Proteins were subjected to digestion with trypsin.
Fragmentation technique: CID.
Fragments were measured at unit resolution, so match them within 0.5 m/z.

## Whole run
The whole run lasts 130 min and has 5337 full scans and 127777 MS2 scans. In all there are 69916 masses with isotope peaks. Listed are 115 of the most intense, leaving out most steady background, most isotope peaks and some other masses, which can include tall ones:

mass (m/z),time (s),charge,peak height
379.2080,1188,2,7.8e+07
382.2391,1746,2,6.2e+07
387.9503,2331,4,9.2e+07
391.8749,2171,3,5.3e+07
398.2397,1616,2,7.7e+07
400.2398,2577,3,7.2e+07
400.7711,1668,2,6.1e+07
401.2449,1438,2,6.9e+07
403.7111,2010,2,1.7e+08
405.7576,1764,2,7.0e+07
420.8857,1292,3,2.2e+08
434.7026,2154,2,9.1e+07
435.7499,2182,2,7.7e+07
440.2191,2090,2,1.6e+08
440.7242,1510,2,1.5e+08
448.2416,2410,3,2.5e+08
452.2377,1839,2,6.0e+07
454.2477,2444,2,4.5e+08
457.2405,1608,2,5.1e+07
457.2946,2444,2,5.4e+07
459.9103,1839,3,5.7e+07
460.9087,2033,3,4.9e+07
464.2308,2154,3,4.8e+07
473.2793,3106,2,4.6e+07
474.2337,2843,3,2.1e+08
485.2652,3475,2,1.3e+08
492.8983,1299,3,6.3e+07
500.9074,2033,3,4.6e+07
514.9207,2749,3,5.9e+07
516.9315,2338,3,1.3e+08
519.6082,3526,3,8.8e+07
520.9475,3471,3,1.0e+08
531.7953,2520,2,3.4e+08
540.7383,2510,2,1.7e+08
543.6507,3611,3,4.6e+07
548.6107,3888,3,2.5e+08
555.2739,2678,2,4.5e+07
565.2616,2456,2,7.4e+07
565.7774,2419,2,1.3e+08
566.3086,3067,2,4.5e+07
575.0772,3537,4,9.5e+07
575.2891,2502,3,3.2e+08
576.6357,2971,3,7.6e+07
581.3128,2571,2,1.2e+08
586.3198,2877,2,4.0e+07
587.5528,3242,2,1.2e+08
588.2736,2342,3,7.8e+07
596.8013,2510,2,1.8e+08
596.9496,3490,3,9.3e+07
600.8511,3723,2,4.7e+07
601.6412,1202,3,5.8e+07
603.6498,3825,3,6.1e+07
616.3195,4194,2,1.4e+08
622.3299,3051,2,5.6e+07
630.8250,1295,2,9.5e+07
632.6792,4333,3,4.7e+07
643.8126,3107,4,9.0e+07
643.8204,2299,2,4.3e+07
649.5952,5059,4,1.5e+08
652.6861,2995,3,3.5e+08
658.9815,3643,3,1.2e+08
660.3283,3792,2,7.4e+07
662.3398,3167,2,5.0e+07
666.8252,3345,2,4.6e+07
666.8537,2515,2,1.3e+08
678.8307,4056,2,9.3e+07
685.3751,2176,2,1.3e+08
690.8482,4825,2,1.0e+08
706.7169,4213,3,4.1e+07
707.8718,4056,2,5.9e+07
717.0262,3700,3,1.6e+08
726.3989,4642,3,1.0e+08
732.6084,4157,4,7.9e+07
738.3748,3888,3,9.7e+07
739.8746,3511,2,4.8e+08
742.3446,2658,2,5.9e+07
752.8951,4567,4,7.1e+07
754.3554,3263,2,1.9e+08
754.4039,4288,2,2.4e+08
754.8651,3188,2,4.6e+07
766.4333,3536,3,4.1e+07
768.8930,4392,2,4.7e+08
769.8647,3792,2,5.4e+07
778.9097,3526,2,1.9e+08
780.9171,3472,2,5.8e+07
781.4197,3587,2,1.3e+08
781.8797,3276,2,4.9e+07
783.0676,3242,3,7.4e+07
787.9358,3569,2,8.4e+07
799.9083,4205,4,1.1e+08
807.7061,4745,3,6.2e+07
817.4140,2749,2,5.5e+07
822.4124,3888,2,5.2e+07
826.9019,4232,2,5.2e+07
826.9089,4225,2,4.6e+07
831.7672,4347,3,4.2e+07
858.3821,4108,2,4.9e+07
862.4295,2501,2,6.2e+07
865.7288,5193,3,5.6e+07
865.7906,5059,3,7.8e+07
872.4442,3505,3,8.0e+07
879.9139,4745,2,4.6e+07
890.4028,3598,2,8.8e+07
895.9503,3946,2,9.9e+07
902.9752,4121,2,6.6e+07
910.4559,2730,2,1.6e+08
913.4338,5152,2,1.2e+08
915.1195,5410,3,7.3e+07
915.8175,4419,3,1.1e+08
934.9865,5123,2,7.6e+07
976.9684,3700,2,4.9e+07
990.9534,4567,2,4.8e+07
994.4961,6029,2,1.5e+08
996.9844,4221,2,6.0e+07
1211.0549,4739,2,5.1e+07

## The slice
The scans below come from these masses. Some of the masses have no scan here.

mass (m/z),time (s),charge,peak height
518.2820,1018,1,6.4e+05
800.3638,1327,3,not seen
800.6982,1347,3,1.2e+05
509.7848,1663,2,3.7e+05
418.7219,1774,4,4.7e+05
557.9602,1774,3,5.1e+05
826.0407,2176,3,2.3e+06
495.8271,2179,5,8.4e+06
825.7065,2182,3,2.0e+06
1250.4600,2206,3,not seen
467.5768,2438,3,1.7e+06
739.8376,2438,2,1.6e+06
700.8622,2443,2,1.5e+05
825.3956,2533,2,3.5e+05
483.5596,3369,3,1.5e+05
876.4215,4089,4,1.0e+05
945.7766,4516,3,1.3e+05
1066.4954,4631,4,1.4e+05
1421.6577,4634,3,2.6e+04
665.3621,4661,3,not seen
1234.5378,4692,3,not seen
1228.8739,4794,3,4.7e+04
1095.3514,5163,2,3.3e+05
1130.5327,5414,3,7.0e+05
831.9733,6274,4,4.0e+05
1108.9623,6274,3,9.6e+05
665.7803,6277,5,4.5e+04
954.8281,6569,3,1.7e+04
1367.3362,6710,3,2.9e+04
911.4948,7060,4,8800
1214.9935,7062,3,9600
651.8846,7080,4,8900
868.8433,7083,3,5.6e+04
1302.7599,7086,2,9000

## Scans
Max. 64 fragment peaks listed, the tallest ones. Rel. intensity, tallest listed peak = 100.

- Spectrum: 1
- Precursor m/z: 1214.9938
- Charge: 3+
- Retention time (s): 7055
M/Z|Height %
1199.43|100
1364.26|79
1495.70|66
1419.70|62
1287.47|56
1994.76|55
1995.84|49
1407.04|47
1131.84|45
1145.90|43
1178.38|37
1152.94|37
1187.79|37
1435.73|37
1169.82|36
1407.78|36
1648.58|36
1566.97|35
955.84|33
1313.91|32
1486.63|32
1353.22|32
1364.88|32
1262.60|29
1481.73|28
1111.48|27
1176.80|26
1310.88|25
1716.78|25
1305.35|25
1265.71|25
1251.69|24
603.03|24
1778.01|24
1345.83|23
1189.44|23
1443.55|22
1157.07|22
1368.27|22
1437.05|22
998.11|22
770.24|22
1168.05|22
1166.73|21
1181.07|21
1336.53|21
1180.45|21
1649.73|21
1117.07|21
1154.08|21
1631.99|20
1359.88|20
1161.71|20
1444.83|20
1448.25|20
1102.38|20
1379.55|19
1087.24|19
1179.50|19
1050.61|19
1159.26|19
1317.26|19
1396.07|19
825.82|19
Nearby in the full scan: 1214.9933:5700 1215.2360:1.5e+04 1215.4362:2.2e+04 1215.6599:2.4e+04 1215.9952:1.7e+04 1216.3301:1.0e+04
Interpretation: KSPVLQYLFFLAQIPIAMSPLSNNSLFLEYAK - 0.90
Annotation: 770.24 -> y6 | 998.11 -> y18(2+) | 1180.45 -> y10-18 | 1336.53 -> b11 | 1407.78 -> b12 | 1437.05 -> b26(2+) | 1495.70 -> y13 or y26(2+) | 1566.97 -> b28(2+) | 1631.99 -> b29(2+) | 1648.58 -> b14 | 1649.73 -> b14+i | 1994.76 -> y18 | 1995.84 -> y18+i

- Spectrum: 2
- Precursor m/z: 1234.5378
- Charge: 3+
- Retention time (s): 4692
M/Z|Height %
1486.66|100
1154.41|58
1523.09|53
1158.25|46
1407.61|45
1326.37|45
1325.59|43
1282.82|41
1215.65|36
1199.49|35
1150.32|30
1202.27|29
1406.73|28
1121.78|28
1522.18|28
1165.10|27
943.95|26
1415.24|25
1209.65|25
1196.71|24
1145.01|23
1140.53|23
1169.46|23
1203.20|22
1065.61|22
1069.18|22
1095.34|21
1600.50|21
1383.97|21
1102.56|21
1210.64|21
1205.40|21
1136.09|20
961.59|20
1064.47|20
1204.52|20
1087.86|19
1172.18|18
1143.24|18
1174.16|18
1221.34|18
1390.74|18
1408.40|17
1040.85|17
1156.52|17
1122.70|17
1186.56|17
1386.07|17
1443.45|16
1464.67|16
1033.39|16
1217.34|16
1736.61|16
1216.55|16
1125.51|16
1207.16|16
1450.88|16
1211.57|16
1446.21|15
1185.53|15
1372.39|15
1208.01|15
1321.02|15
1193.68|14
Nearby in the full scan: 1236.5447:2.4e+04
Interpretation: unknown

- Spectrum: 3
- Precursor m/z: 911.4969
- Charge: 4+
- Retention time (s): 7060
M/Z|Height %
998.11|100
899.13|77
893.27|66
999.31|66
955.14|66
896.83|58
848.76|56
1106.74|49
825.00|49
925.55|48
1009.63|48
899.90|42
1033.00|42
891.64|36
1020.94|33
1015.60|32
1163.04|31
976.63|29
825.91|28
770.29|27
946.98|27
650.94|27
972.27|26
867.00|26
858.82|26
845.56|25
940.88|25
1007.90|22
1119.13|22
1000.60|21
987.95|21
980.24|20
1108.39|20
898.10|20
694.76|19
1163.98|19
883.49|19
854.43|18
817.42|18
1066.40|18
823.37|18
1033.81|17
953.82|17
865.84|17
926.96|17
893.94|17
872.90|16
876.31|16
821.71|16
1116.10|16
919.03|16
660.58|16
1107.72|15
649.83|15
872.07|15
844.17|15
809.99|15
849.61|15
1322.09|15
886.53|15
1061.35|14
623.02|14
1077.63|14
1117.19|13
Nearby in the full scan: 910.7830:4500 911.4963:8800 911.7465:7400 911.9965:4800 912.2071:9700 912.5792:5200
Interpretation: KSPVLQYLFFLAQIPIAMSPLSNNSLFLEYAK - 0.60
Annotation: 770.29 -> y6 | 825.00 -> b14(2+) | 883.49 -> y7 | 893.27 -> y16(2+) | 998.11 -> y18(2+)

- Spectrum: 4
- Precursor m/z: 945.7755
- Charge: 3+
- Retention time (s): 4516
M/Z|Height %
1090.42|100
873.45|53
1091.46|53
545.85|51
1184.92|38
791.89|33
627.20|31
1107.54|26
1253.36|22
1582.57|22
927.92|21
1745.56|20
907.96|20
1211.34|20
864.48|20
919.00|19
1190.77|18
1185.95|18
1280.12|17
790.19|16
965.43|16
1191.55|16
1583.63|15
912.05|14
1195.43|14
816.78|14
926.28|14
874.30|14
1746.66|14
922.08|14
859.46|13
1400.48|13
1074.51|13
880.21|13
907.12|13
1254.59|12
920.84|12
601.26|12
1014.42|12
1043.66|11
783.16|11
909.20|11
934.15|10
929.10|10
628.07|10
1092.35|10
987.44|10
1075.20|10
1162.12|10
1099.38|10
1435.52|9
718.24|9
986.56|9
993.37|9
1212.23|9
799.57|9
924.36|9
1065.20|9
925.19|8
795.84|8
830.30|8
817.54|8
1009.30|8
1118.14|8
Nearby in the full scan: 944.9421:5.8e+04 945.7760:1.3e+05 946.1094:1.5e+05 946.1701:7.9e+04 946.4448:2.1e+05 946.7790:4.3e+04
Interpretation: LYTEDWEADKALFYPYNDSPELR - 0.90
Annotation: 545.85 -> y9(2+) | 601.26 -> y5 | 627.20 -> y10(2+) | 718.24 -> b12(2+) | 790.19 -> b6-18 | 791.89 -> b13(2+) | 830.30 -> y7 | 864.48 -> b14-18(2+) | 873.45 -> b14(2+) | 922.08 -> b15(2+) | 993.37 -> y8 | 1014.42 -> y17(2+) | 1090.42 -> y9 | 1091.46 -> y9+i | 1107.54 -> y18(2+) | 1118.14 -> b18(2+) | 1253.36 -> y10 | 1280.12 -> y21(2+) | 1400.48 -> y11 | 1435.52 -> b12 | 1582.57 -> b13 | 1583.63 -> b13+i | 1745.56 -> b14 | 1746.66 -> b14+i

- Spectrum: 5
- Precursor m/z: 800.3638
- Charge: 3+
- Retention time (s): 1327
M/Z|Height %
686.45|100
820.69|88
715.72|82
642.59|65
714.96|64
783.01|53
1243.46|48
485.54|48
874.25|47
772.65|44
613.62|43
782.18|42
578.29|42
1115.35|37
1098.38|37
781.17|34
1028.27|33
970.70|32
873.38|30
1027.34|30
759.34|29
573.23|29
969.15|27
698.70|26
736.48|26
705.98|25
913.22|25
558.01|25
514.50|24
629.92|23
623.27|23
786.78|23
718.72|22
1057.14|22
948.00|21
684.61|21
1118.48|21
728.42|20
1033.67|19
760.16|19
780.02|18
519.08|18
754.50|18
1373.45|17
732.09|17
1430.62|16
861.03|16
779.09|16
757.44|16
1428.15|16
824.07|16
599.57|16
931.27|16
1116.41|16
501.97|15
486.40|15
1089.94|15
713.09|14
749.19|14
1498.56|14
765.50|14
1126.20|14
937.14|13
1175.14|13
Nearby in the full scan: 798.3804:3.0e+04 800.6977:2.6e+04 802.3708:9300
Interpretation: C(cam)SEC(cam)DKSFTQKGSLSIHQMR - 0.35
Annotation: 519.08 -> b4-18 | 642.59 -> y11(2+) | 686.45 -> b11(2+) | 705.98 -> b12-18(2+) | 714.96 -> b12(2+) | 874.25 -> y15(2+) | 1028.27 -> y9 | 1098.38 -> b9-17 | 1115.35 -> b9 | 1116.41 -> b9+i | 1243.46 -> b10

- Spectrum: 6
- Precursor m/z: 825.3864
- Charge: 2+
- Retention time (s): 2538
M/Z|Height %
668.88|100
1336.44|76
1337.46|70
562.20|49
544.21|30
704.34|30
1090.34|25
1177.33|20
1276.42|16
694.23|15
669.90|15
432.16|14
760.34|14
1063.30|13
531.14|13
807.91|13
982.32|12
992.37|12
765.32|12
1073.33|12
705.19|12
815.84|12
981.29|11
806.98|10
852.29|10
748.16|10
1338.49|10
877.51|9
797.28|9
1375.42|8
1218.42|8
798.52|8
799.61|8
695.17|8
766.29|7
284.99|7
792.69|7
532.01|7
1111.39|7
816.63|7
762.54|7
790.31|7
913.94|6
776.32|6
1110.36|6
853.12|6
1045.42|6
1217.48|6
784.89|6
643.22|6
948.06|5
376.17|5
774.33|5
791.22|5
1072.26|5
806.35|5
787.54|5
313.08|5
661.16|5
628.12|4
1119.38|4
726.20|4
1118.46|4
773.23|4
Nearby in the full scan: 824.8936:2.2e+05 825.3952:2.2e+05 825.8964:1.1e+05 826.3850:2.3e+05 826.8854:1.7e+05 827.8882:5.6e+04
Interpretation: LGAAPEEESAYVAGER picked at isotope +1 - 0.65
Annotation: 284.99 -> a4 | 313.08 -> b4 | 432.16 -> y4 | 531.14 -> y5 | 668.88 -> y12(2+) | 694.23 -> y6 | 695.17 -> y6+i | 704.34 -> y13(2+) | 748.16 -> y7-17 | 765.32 -> y7 | 766.29 -> y7+i | 797.28 -> b8 | 815.84 -> precursor-18(2+) | 852.29 -> y8 | 853.12 -> y8+i | 981.29 -> y9 | 1090.34 -> a11 | 1110.36 -> y10 | 1118.46 -> b11 | 1217.48 -> b12 | 1336.44 -> y12 | 1337.46 -> y12+i

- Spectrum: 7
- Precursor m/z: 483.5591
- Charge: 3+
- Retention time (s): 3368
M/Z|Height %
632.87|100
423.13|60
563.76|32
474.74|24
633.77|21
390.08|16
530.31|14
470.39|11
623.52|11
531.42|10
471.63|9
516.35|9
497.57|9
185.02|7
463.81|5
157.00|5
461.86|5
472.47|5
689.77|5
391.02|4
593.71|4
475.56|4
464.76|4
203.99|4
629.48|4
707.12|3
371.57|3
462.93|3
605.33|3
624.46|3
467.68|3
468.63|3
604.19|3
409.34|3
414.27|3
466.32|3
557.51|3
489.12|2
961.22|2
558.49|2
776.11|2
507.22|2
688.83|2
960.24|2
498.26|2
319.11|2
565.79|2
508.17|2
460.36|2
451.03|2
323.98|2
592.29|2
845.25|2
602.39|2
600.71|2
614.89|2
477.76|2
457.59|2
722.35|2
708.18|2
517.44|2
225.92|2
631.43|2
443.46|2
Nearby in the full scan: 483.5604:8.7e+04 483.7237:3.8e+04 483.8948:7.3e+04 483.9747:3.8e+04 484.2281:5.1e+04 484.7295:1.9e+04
Interpretation: ALWHFSCDVADGK - 0.99
Annotation: 157.00 -> a2 | 185.02 -> b2 | 203.99 -> y2 | 319.11 -> y3 | 371.57 -> b6(2+) | 390.08 -> y4 | 391.02 -> y4+i | 423.13 -> b7(2+) | 489.12 -> y5 | 530.31 -> b9(2+) | 565.79 -> b10(2+) | 604.19 -> y6 | 623.52 -> b11(2+) | 632.87 -> y11(2+) | 707.12 -> y7 | 708.18 -> y7+i | 845.25 -> b7 | 960.24 -> b8

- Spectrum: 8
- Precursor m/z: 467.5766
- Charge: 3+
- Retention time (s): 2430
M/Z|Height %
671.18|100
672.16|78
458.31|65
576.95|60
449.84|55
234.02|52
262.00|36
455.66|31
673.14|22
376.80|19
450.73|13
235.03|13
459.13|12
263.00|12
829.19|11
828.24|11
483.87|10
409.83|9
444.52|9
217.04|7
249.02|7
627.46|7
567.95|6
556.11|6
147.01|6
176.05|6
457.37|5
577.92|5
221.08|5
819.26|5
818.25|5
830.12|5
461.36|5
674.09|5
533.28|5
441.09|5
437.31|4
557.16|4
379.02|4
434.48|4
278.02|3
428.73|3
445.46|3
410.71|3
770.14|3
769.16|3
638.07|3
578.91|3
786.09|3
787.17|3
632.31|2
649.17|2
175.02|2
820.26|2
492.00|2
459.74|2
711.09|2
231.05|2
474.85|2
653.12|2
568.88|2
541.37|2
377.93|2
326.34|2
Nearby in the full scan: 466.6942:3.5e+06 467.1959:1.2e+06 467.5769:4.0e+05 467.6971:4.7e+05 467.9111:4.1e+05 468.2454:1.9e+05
Interpretation: FTSVVDTPEHLR - 0.90
Annotation: 175.02 -> y1 | 221.08 -> a2 | 249.02 -> b2 | 376.80 -> y6(2+) | 483.87 -> y8(2+) | 533.28 -> y9(2+) | 576.95 -> y10(2+) | 627.46 -> y11(2+) | 649.17 -> b6

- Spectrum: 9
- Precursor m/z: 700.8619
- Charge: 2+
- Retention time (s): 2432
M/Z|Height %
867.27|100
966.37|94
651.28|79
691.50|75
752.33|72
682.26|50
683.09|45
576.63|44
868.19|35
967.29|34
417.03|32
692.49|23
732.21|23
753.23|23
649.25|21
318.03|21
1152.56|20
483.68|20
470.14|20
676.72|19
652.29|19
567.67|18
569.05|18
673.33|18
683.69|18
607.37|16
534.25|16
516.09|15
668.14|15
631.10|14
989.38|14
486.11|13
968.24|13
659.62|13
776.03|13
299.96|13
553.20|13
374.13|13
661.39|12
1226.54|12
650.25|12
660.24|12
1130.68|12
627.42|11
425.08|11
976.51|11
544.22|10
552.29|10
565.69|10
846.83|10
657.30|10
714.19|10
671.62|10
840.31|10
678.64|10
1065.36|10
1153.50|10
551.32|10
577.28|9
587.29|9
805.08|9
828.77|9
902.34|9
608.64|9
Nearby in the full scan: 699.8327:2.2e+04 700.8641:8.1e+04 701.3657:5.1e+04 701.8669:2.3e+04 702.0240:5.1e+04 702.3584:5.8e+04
Same neutral mass as scan 8, at another charge and at about the same time. Shared peaks include that scan's b6, y8(2+), y10(2+) and y11(2+).
Interpretation: FTSVVDTPEHLR - 0.99
Annotation: 318.03 -> b3-18 | 483.68 -> y8(2+) | 534.25 -> b5 | 576.63 -> y10(2+) | 627.42 -> y11(2+) | 649.25 -> b6 | 651.28 -> y5 | 652.29 -> y5+i | 691.50 -> precursor-18(2+) | 732.21 -> b7-18 | 752.33 -> y6 | 753.23 -> y6+i | 867.27 -> y7 | 868.19 -> y7+i | 966.37 -> y8 | 967.29 -> y8+i | 976.51 -> b9 | 1065.36 -> y9 | 1152.56 -> y10 | 1153.50 -> y10+i | 1226.54 -> b11

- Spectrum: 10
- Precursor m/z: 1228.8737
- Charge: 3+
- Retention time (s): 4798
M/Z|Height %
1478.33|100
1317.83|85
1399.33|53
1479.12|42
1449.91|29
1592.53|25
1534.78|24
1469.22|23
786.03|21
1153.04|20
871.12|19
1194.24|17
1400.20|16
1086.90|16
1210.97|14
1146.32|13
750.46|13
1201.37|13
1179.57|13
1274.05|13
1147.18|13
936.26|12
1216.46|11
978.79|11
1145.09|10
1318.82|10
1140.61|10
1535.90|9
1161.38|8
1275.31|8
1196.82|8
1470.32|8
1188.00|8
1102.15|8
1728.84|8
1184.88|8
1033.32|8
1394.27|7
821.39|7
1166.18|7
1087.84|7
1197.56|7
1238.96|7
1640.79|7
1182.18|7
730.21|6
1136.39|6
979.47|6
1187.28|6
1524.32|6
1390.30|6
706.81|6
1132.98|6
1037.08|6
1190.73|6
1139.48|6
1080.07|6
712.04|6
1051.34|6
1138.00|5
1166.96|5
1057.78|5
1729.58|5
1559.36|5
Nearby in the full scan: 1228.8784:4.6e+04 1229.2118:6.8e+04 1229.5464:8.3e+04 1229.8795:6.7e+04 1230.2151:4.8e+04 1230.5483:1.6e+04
Interpretation: DLGTDDLGTYSC(cam)DVTDTDGIASSYLIDEEEMKR - 0.99
Annotation: 706.81 -> y11(2+) | 730.21 -> b7 | 750.46 -> y12(2+) | 786.03 -> y13(2+) | 821.39 -> y6 | 871.12 -> y15(2+) | 936.26 -> y7 | 978.79 -> y17(2+) | 1051.34 -> b10 | 1086.90 -> y19(2+) | 1153.04 -> y31(3+) | 1190.73 -> y32(3+) | 1194.24 -> y21(2+) | 1274.05 -> y22(2+) | 1317.83 -> y23(2+) | 1399.33 -> y24(2+) | 1449.91 -> y25(2+) | 1469.22 -> y26-18(2+) | 1478.33 -> y26(2+) | 1534.78 -> y27(2+) | 1592.53 -> y28(2+) | 1640.79 -> y29-18(2+)

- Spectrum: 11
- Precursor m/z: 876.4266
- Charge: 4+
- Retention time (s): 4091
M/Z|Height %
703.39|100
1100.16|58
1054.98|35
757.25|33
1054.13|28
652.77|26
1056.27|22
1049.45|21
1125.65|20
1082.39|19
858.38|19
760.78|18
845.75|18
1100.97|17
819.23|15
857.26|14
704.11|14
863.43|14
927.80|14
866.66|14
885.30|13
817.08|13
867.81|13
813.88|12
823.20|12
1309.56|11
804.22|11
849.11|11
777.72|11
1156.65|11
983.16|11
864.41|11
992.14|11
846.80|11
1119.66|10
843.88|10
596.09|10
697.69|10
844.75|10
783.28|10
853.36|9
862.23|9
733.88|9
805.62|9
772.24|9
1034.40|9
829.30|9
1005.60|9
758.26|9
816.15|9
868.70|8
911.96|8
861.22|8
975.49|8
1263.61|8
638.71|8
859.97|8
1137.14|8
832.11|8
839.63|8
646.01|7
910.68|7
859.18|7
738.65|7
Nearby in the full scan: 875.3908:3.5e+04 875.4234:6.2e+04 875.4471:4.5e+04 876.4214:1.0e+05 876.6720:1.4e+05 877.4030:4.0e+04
Interpretation: KEGSSHNWQHITDQIGMFCFTGLKPEQVER - 0.90
Annotation: 596.09 -> b10(2+) | 703.39 -> b12(2+) | 757.25 -> y6 | 758.26 -> y6+i | 760.78 -> b13(2+) | 859.97 -> y22(3+) | 885.30 -> y7 | 927.80 -> y16(2+) | 975.49 -> b17(2+) | 992.14 -> y17(2+) | 1049.45 -> y18(2+) or b18(2+) | 1100.16 -> y19(2+) | 1156.65 -> y10 or y20(2+) | 1309.56 -> b23(2+)

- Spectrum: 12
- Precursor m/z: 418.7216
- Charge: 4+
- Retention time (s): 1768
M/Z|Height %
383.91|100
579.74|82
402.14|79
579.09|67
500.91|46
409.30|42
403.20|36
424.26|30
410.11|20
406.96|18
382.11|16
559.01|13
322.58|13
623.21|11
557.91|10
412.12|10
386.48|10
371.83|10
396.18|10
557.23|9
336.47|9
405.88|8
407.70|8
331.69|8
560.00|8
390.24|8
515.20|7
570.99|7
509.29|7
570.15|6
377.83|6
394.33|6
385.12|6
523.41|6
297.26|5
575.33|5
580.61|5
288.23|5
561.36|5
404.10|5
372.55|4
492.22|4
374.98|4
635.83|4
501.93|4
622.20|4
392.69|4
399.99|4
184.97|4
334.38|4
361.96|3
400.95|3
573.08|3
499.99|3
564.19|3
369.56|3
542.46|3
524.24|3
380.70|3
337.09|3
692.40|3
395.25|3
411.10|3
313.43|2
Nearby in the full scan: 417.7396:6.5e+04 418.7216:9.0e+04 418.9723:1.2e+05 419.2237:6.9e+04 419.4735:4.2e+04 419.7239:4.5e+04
Interpretation: KDGEEIDKNQINIR - 0.99
Annotation: 288.23 -> y2 | 402.14 -> y3 | 412.12 -> b4-18 | 500.91 -> y8(2+) | 557.23 -> y9(2+) | 579.74 -> b10(2+)

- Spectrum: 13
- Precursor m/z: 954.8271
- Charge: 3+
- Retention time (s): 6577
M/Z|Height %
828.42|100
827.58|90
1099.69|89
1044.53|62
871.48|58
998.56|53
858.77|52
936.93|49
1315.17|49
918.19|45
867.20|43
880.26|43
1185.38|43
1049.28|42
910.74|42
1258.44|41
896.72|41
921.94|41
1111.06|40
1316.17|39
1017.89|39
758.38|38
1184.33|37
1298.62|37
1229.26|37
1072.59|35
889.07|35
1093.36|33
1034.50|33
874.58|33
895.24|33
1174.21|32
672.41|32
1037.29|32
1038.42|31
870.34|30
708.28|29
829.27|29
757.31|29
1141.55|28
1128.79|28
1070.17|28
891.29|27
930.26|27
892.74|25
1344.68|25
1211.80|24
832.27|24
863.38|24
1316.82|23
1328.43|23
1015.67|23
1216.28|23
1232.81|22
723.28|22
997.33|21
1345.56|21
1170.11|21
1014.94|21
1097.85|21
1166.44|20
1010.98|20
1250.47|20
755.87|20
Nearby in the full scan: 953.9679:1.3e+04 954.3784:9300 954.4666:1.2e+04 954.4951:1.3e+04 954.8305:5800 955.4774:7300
Interpretation: LQGTHYSVQSDIWSMGLSLVELAIGR picked at isotope +2 - 0.50
Annotation: 757.31 -> y7 | 758.38 -> b13(2+) | 870.34 -> y8 | 1166.44 -> b21(2+) | 1315.17 -> b24(2+)

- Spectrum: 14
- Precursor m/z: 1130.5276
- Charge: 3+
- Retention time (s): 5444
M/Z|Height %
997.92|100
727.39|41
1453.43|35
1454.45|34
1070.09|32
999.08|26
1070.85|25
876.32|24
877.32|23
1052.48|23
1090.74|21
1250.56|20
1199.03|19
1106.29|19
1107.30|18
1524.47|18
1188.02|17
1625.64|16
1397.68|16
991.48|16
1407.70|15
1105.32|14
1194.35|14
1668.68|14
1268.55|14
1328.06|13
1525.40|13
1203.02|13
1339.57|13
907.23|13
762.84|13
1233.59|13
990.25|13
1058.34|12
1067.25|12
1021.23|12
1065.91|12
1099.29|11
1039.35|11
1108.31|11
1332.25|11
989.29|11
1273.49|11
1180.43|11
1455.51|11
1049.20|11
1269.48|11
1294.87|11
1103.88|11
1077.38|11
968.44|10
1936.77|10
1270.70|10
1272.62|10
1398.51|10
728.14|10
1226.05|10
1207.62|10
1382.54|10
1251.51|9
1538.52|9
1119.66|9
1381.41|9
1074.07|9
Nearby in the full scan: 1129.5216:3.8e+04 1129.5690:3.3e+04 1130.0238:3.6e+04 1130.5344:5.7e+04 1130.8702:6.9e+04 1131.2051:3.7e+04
Interpretation: YTIVVSATASDAAPLQ(deam)YLAPYSGC(cam)SMGEYFR - 0.35
Annotation: 727.39 -> y12(2+) | 762.84 -> y13(2+) | 1049.20 -> y8 | 1070.09 -> y18(2+) | 1099.29 -> b21(2+) | 1106.29 -> y9 | 1199.03 -> y21(2+) | 1250.56 -> b13 | 1251.51 -> b13+i | 1294.87 -> b25(2+) | 1407.70 -> y26(2+) | 1453.43 -> y12 | 1454.45 -> y12+i | 1524.47 -> y13 | 1525.40 -> y13+i | 1936.77 -> b19

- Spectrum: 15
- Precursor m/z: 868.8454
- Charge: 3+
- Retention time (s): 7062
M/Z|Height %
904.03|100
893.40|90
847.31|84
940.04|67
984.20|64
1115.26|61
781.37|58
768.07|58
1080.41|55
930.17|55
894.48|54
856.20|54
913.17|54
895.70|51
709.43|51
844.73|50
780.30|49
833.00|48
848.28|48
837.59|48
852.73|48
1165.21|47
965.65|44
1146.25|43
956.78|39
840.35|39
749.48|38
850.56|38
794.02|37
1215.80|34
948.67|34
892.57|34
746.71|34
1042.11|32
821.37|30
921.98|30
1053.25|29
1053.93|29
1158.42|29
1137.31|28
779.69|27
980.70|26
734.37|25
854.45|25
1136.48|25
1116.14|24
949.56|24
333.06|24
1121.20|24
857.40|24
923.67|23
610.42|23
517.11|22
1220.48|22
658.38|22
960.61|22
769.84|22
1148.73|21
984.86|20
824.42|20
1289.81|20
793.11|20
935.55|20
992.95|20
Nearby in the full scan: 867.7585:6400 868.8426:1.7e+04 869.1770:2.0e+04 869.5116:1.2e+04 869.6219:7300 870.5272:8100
Interpretation: IAVALAVAAIPEGLPAVITTCLALGTR - 0.85
Annotation: 333.06 -> y3 | 517.11 -> y5 | 658.38 -> y13(2+) | 709.43 -> b8 | 734.37 -> y15-18(2+) | 769.84 -> b17-18(2+) | 780.30 -> b9 | 856.20 -> y17(2+) | 893.40 -> b10 | 894.48 -> b10+i | 913.17 -> y18(2+) | 935.55 -> y9 | 948.67 -> y19(2+) | 984.20 -> y20(2+) | 1080.41 -> b23(2+) | 1136.48 -> b24(2+) | 1165.21 -> b25(2+) | 1215.80 -> b26(2+) | 1289.81 -> b14

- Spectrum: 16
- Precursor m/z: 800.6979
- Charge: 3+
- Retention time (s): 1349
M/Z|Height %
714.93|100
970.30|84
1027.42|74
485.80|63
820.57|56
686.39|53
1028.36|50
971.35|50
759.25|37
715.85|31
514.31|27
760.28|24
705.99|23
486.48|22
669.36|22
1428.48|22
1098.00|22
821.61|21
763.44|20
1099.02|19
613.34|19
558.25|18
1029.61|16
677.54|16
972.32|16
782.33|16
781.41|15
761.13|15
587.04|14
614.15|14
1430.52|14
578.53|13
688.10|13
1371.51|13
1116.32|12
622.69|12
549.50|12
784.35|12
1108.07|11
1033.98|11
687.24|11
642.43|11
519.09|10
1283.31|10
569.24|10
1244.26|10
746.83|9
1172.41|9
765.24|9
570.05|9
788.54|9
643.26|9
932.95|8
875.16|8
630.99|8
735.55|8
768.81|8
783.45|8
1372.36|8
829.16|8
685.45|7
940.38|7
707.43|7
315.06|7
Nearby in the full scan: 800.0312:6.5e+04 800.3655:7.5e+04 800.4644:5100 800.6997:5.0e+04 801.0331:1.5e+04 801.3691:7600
Interpretation: none found

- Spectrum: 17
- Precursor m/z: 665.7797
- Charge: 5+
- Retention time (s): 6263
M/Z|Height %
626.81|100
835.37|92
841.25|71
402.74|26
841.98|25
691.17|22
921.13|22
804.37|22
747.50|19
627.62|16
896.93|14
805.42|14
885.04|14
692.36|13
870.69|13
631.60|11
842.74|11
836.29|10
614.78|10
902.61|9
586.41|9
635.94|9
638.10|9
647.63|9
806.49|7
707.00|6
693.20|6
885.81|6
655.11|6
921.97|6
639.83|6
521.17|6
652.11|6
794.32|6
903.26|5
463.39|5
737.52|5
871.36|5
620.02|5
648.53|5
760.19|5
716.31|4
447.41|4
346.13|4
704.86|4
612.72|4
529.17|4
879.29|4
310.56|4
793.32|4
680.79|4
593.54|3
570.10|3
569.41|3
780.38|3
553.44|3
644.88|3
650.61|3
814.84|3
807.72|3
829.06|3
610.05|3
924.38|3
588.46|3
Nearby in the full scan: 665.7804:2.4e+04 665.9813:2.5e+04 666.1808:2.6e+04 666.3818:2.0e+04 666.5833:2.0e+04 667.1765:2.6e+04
Interpretation: LPPNVVAIPDVVQAATGADILVFVVPHQFIGK - 0.90
Annotation: 521.17 -> b5 | 586.41 -> y10(2+) | 635.94 -> y11(2+) | 638.10 -> y18(3+) | 804.37 -> b8 | 805.42 -> b8+i | 835.37 -> y24-18(3+) | 841.25 -> y24(3+) | 841.98 -> y15(2+) | 870.69 -> y16(2+) | 902.61 -> y26(3+) | 921.13 -> y17(2+)

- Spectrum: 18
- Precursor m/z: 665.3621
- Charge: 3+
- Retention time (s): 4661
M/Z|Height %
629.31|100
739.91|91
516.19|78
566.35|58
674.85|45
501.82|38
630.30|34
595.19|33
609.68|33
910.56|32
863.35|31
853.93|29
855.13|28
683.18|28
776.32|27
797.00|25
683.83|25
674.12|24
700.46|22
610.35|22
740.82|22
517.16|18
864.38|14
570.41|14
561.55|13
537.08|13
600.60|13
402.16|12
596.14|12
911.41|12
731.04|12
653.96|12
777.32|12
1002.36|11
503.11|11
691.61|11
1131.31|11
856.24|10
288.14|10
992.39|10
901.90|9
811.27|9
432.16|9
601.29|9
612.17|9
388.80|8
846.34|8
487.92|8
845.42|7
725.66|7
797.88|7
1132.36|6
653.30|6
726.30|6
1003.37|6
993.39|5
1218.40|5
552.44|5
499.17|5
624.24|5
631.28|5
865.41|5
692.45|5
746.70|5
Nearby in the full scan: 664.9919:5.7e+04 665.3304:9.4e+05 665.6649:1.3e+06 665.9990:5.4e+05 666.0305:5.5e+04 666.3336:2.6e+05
Interpretation: unidentified

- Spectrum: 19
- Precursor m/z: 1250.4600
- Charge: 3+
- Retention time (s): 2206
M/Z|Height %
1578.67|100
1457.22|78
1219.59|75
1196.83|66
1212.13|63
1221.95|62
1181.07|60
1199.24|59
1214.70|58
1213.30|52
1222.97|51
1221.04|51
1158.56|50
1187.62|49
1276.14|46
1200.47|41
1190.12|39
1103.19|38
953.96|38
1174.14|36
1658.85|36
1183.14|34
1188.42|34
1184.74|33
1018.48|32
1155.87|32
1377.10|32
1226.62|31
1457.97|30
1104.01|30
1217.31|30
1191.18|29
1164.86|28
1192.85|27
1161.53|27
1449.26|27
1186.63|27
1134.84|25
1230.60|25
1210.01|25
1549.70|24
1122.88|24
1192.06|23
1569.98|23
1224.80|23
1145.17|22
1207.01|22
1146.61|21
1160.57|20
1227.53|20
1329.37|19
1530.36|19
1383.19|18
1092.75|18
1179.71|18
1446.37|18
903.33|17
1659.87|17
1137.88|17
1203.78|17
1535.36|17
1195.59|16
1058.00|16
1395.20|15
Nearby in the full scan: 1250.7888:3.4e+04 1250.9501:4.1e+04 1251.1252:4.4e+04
Interpretation: VSSC(cam)C(cam)GSVC(cam)SDQGC(cam)GLETC(cam)C(cam)RPSC(cam)C(cam)QTTC(cam)C(cam)R - 0.99
Annotation: 903.33 -> y13(2+) | 1018.48 -> y15(2+) | 1145.17 -> y8 | 1199.24 -> b11 | 1212.13 -> y19(2+) | 1276.14 -> y20(2+) | 1329.37 -> y10 | 1377.10 -> y22(2+) | 1383.19 -> b24(2+) | 1457.22 -> y23(2+) | 1578.67 -> y26(2+) | 1658.85 -> y27(2+)

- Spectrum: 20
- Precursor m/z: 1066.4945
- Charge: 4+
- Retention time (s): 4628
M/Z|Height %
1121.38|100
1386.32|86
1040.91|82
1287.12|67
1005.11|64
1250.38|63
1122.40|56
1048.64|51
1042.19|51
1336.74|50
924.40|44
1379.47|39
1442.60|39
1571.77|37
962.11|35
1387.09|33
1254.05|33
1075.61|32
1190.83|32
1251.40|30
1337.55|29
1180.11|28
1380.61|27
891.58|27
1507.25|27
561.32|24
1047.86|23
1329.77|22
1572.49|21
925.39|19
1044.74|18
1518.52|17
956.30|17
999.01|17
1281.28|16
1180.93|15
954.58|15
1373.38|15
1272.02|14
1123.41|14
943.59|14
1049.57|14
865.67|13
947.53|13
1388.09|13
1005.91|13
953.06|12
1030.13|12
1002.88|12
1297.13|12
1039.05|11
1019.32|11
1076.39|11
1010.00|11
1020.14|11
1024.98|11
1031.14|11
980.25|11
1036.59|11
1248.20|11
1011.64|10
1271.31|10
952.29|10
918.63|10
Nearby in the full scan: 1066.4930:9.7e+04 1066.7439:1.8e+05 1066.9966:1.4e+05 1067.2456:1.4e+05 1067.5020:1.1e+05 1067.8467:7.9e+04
Interpretation: VSVSVYREEERDEEEAEITEYEVLEEPEEYVVEEK - 0.99
Annotation: 561.32 -> y9(2+) | 891.58 -> b22(3+) | 924.40 -> b23(3+) | 954.58 -> b16(2+) | 962.11 -> b24(3+) | 1005.11 -> b25(3+) | 1010.00 -> b17-18(2+) | 1019.32 -> b17(2+) | 1075.61 -> b18(2+) | 1121.38 -> y9 | 1122.40 -> y9+i | 1190.83 -> b20(2+) | 1250.38 -> y10 | 1251.40 -> y10+i | 1254.05 -> b31(3+) | 1272.02 -> b21(2+) | 1287.12 -> b32(3+) | 1336.74 -> b22(2+) | 1379.47 -> y11 | 1380.61 -> y11+i | 1386.32 -> b23(2+) | 1442.60 -> b24(2+) | 1507.25 -> b25(2+) | 1571.77 -> b26(2+)

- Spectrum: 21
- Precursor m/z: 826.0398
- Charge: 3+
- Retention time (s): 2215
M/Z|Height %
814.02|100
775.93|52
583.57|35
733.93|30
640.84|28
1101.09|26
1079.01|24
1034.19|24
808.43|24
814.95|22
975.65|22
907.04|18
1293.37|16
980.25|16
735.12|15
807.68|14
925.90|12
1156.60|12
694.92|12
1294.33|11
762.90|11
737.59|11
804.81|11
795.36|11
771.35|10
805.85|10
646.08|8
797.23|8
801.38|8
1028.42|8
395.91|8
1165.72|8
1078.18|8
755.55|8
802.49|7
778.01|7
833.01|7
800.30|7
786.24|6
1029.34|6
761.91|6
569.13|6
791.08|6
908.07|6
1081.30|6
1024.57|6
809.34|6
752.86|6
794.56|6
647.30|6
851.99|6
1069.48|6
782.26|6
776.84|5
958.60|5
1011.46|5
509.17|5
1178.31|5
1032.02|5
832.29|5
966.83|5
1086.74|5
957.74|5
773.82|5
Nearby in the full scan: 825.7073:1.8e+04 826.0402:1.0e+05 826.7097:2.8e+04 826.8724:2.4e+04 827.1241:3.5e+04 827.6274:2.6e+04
Interpretation: QFHLHWGSSDDHGSEHTVDGVK picked at isotope +1 - 0.90
Annotation: 509.17 -> b4-17 | 583.57 -> y11(2+) | 640.84 -> y12(2+) | 752.86 -> b13(2+) | 755.55 -> y7 | 804.81 -> y16-18(2+) | 814.02 -> y16(2+) | 907.04 -> y17(2+) | 975.65 -> y18(2+) | 980.25 -> b17(2+) | 1011.46 -> y10-17 | 1028.42 -> y10 | 1029.34 -> y10+i | 1032.02 -> y19(2+)

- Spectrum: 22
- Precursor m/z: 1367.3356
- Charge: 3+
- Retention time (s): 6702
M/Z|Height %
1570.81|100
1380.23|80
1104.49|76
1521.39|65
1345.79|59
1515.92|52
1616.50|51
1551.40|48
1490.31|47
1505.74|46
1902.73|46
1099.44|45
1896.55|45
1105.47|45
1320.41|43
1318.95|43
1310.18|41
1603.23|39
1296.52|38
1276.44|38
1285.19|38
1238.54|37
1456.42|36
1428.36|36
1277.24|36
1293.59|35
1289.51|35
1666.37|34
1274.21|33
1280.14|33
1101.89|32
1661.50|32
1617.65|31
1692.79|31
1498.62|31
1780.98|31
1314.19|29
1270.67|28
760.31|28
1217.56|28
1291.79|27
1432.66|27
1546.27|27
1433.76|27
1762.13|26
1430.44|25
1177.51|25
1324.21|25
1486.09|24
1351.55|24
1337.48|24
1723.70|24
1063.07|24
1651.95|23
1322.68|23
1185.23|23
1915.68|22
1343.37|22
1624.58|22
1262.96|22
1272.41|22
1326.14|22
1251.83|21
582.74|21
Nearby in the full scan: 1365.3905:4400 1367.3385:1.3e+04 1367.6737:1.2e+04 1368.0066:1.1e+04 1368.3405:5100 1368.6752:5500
Interpretation: DYVSQFESSSLGQQLNLNLLENWDTLGSTVSQLQER picked at isotope +1 - 0.20 / DYVSQFESSSLGQQLN(deam)LNLLENWDTLGSTVSQLQER - 0.15 / DYVSQFESSSLGQQ(deam)LNLNLLENWDTLGSTVSQLQER - 0.05
Annotation (top candidate): 760.31 -> y6 | 1101.89 -> y19(2+) | 1104.49 -> y10 | 1105.47 -> y10+i | 1217.56 -> y11 | 1262.96 -> y22-18(2+) | 1272.41 -> y22(2+) or a12 | 1428.36 -> b13 or y25(2+) | 1432.66 -> b25-18(2+) | 1498.62 -> b26(2+)

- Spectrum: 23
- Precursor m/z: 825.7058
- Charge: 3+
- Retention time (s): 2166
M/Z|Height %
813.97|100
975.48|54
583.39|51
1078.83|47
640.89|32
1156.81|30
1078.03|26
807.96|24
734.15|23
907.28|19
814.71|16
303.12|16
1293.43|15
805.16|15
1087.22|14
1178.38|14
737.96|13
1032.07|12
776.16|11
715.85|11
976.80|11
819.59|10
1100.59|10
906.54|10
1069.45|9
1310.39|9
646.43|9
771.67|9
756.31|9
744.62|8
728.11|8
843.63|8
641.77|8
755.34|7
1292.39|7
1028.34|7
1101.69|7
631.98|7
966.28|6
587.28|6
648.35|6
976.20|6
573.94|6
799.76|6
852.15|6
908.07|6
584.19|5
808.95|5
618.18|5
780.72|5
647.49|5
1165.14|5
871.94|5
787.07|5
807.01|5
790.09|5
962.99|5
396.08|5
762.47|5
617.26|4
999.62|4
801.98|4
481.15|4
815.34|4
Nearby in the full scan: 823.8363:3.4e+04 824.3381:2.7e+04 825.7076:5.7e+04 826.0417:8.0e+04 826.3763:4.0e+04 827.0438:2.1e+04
Interpretation: QFHLHWGSSDDHGSEHTVDGVK - 0.99
Annotation: 303.12 -> y3 | 396.08 -> b3-17 | 583.39 -> y11(2+) | 618.18 -> y6 | 640.89 -> y12(2+) | 734.15 -> y20(3+) | 755.34 -> y7 | 813.97 -> y16(2+) | 906.54 -> b7 | 907.28 -> y17(2+) | 975.48 -> y18(2+) | 1028.34 -> y10 | 1032.07 -> y19(2+) | 1078.03 -> b19-18(2+) | 1087.22 -> b19(2+) | 1100.59 -> y20(2+) | 1178.38 -> b10-17 | 1310.39 -> b11

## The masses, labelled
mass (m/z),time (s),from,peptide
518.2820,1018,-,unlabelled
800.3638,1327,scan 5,C(cam)SEC(cam)DKSFTQKGSLSIHQMR (only a guess)
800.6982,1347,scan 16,unlabelled
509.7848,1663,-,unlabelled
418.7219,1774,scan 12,KDGEEIDKNQINIR
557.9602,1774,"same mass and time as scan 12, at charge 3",KDGEEIDKNQINIR
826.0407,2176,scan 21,QFHLHWGSSDDHGSEHTVDGVK picked at isotope +1
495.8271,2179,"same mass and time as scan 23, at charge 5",QFHLHWGSSDDHGSEHTVDGVK
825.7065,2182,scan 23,QFHLHWGSSDDHGSEHTVDGVK
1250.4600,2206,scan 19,VSSC(cam)C(cam)GSVC(cam)SDQGC(cam)GLETC(cam)C(cam)RPSC(cam)C(cam)QTTC(cam)C(cam)R
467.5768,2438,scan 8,FTSVVDTPEHLR
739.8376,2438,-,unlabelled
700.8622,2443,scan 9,FTSVVDTPEHLR
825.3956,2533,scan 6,LGAAPEEESAYVAGER picked at isotope +1 (uncertain)
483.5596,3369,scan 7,ALWHFSCDVADGK
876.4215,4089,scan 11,KEGSSHNWQHITDQIGMFCFTGLKPEQVER
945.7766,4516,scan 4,LYTEDWEADKALFYPYNDSPELR
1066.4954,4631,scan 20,VSVSVYREEERDEEEAEITEYEVLEEPEEYVVEEK
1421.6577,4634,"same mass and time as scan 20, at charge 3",VSVSVYREEERDEEEAEITEYEVLEEPEEYVVEEK
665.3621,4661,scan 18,unlabelled
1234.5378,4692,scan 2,unlabelled
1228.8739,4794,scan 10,DLGTDDLGTYSC(cam)DVTDTDGIASSYLIDEEEMKR
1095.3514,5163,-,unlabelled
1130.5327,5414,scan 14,YTIVVSATASDAAPLQ(deam)YLAPYSGC(cam)SMGEYFR (only a guess)
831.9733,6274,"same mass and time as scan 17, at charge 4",LPPNVVAIPDVVQAATGADILVFVVPHQFIGK
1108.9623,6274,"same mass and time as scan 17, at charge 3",LPPNVVAIPDVVQAATGADILVFVVPHQFIGK
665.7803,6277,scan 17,LPPNVVAIPDVVQAATGADILVFVVPHQFIGK
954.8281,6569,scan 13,LQGTHYSVQSDIWSMGLSLVELAIGR picked at isotope +2 (uncertain)
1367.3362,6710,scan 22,DYVSQFESSSLGQQLNLNLLENWDTLGSTVSQLQER picked at isotope +1 (only a guess)
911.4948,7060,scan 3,KSPVLQYLFFLAQIPIAMSPLSNNSLFLEYAK (uncertain)
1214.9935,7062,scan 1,KSPVLQYLFFLAQIPIAMSPLSNNSLFLEYAK
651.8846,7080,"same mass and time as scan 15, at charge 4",IAVALAVAAIPEGLPAVITTCLALGTR
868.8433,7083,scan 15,IAVALAVAAIPEGLPAVITTCLALGTR
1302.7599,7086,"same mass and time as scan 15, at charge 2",IAVALAVAAIPEGLPAVITTCLALGTR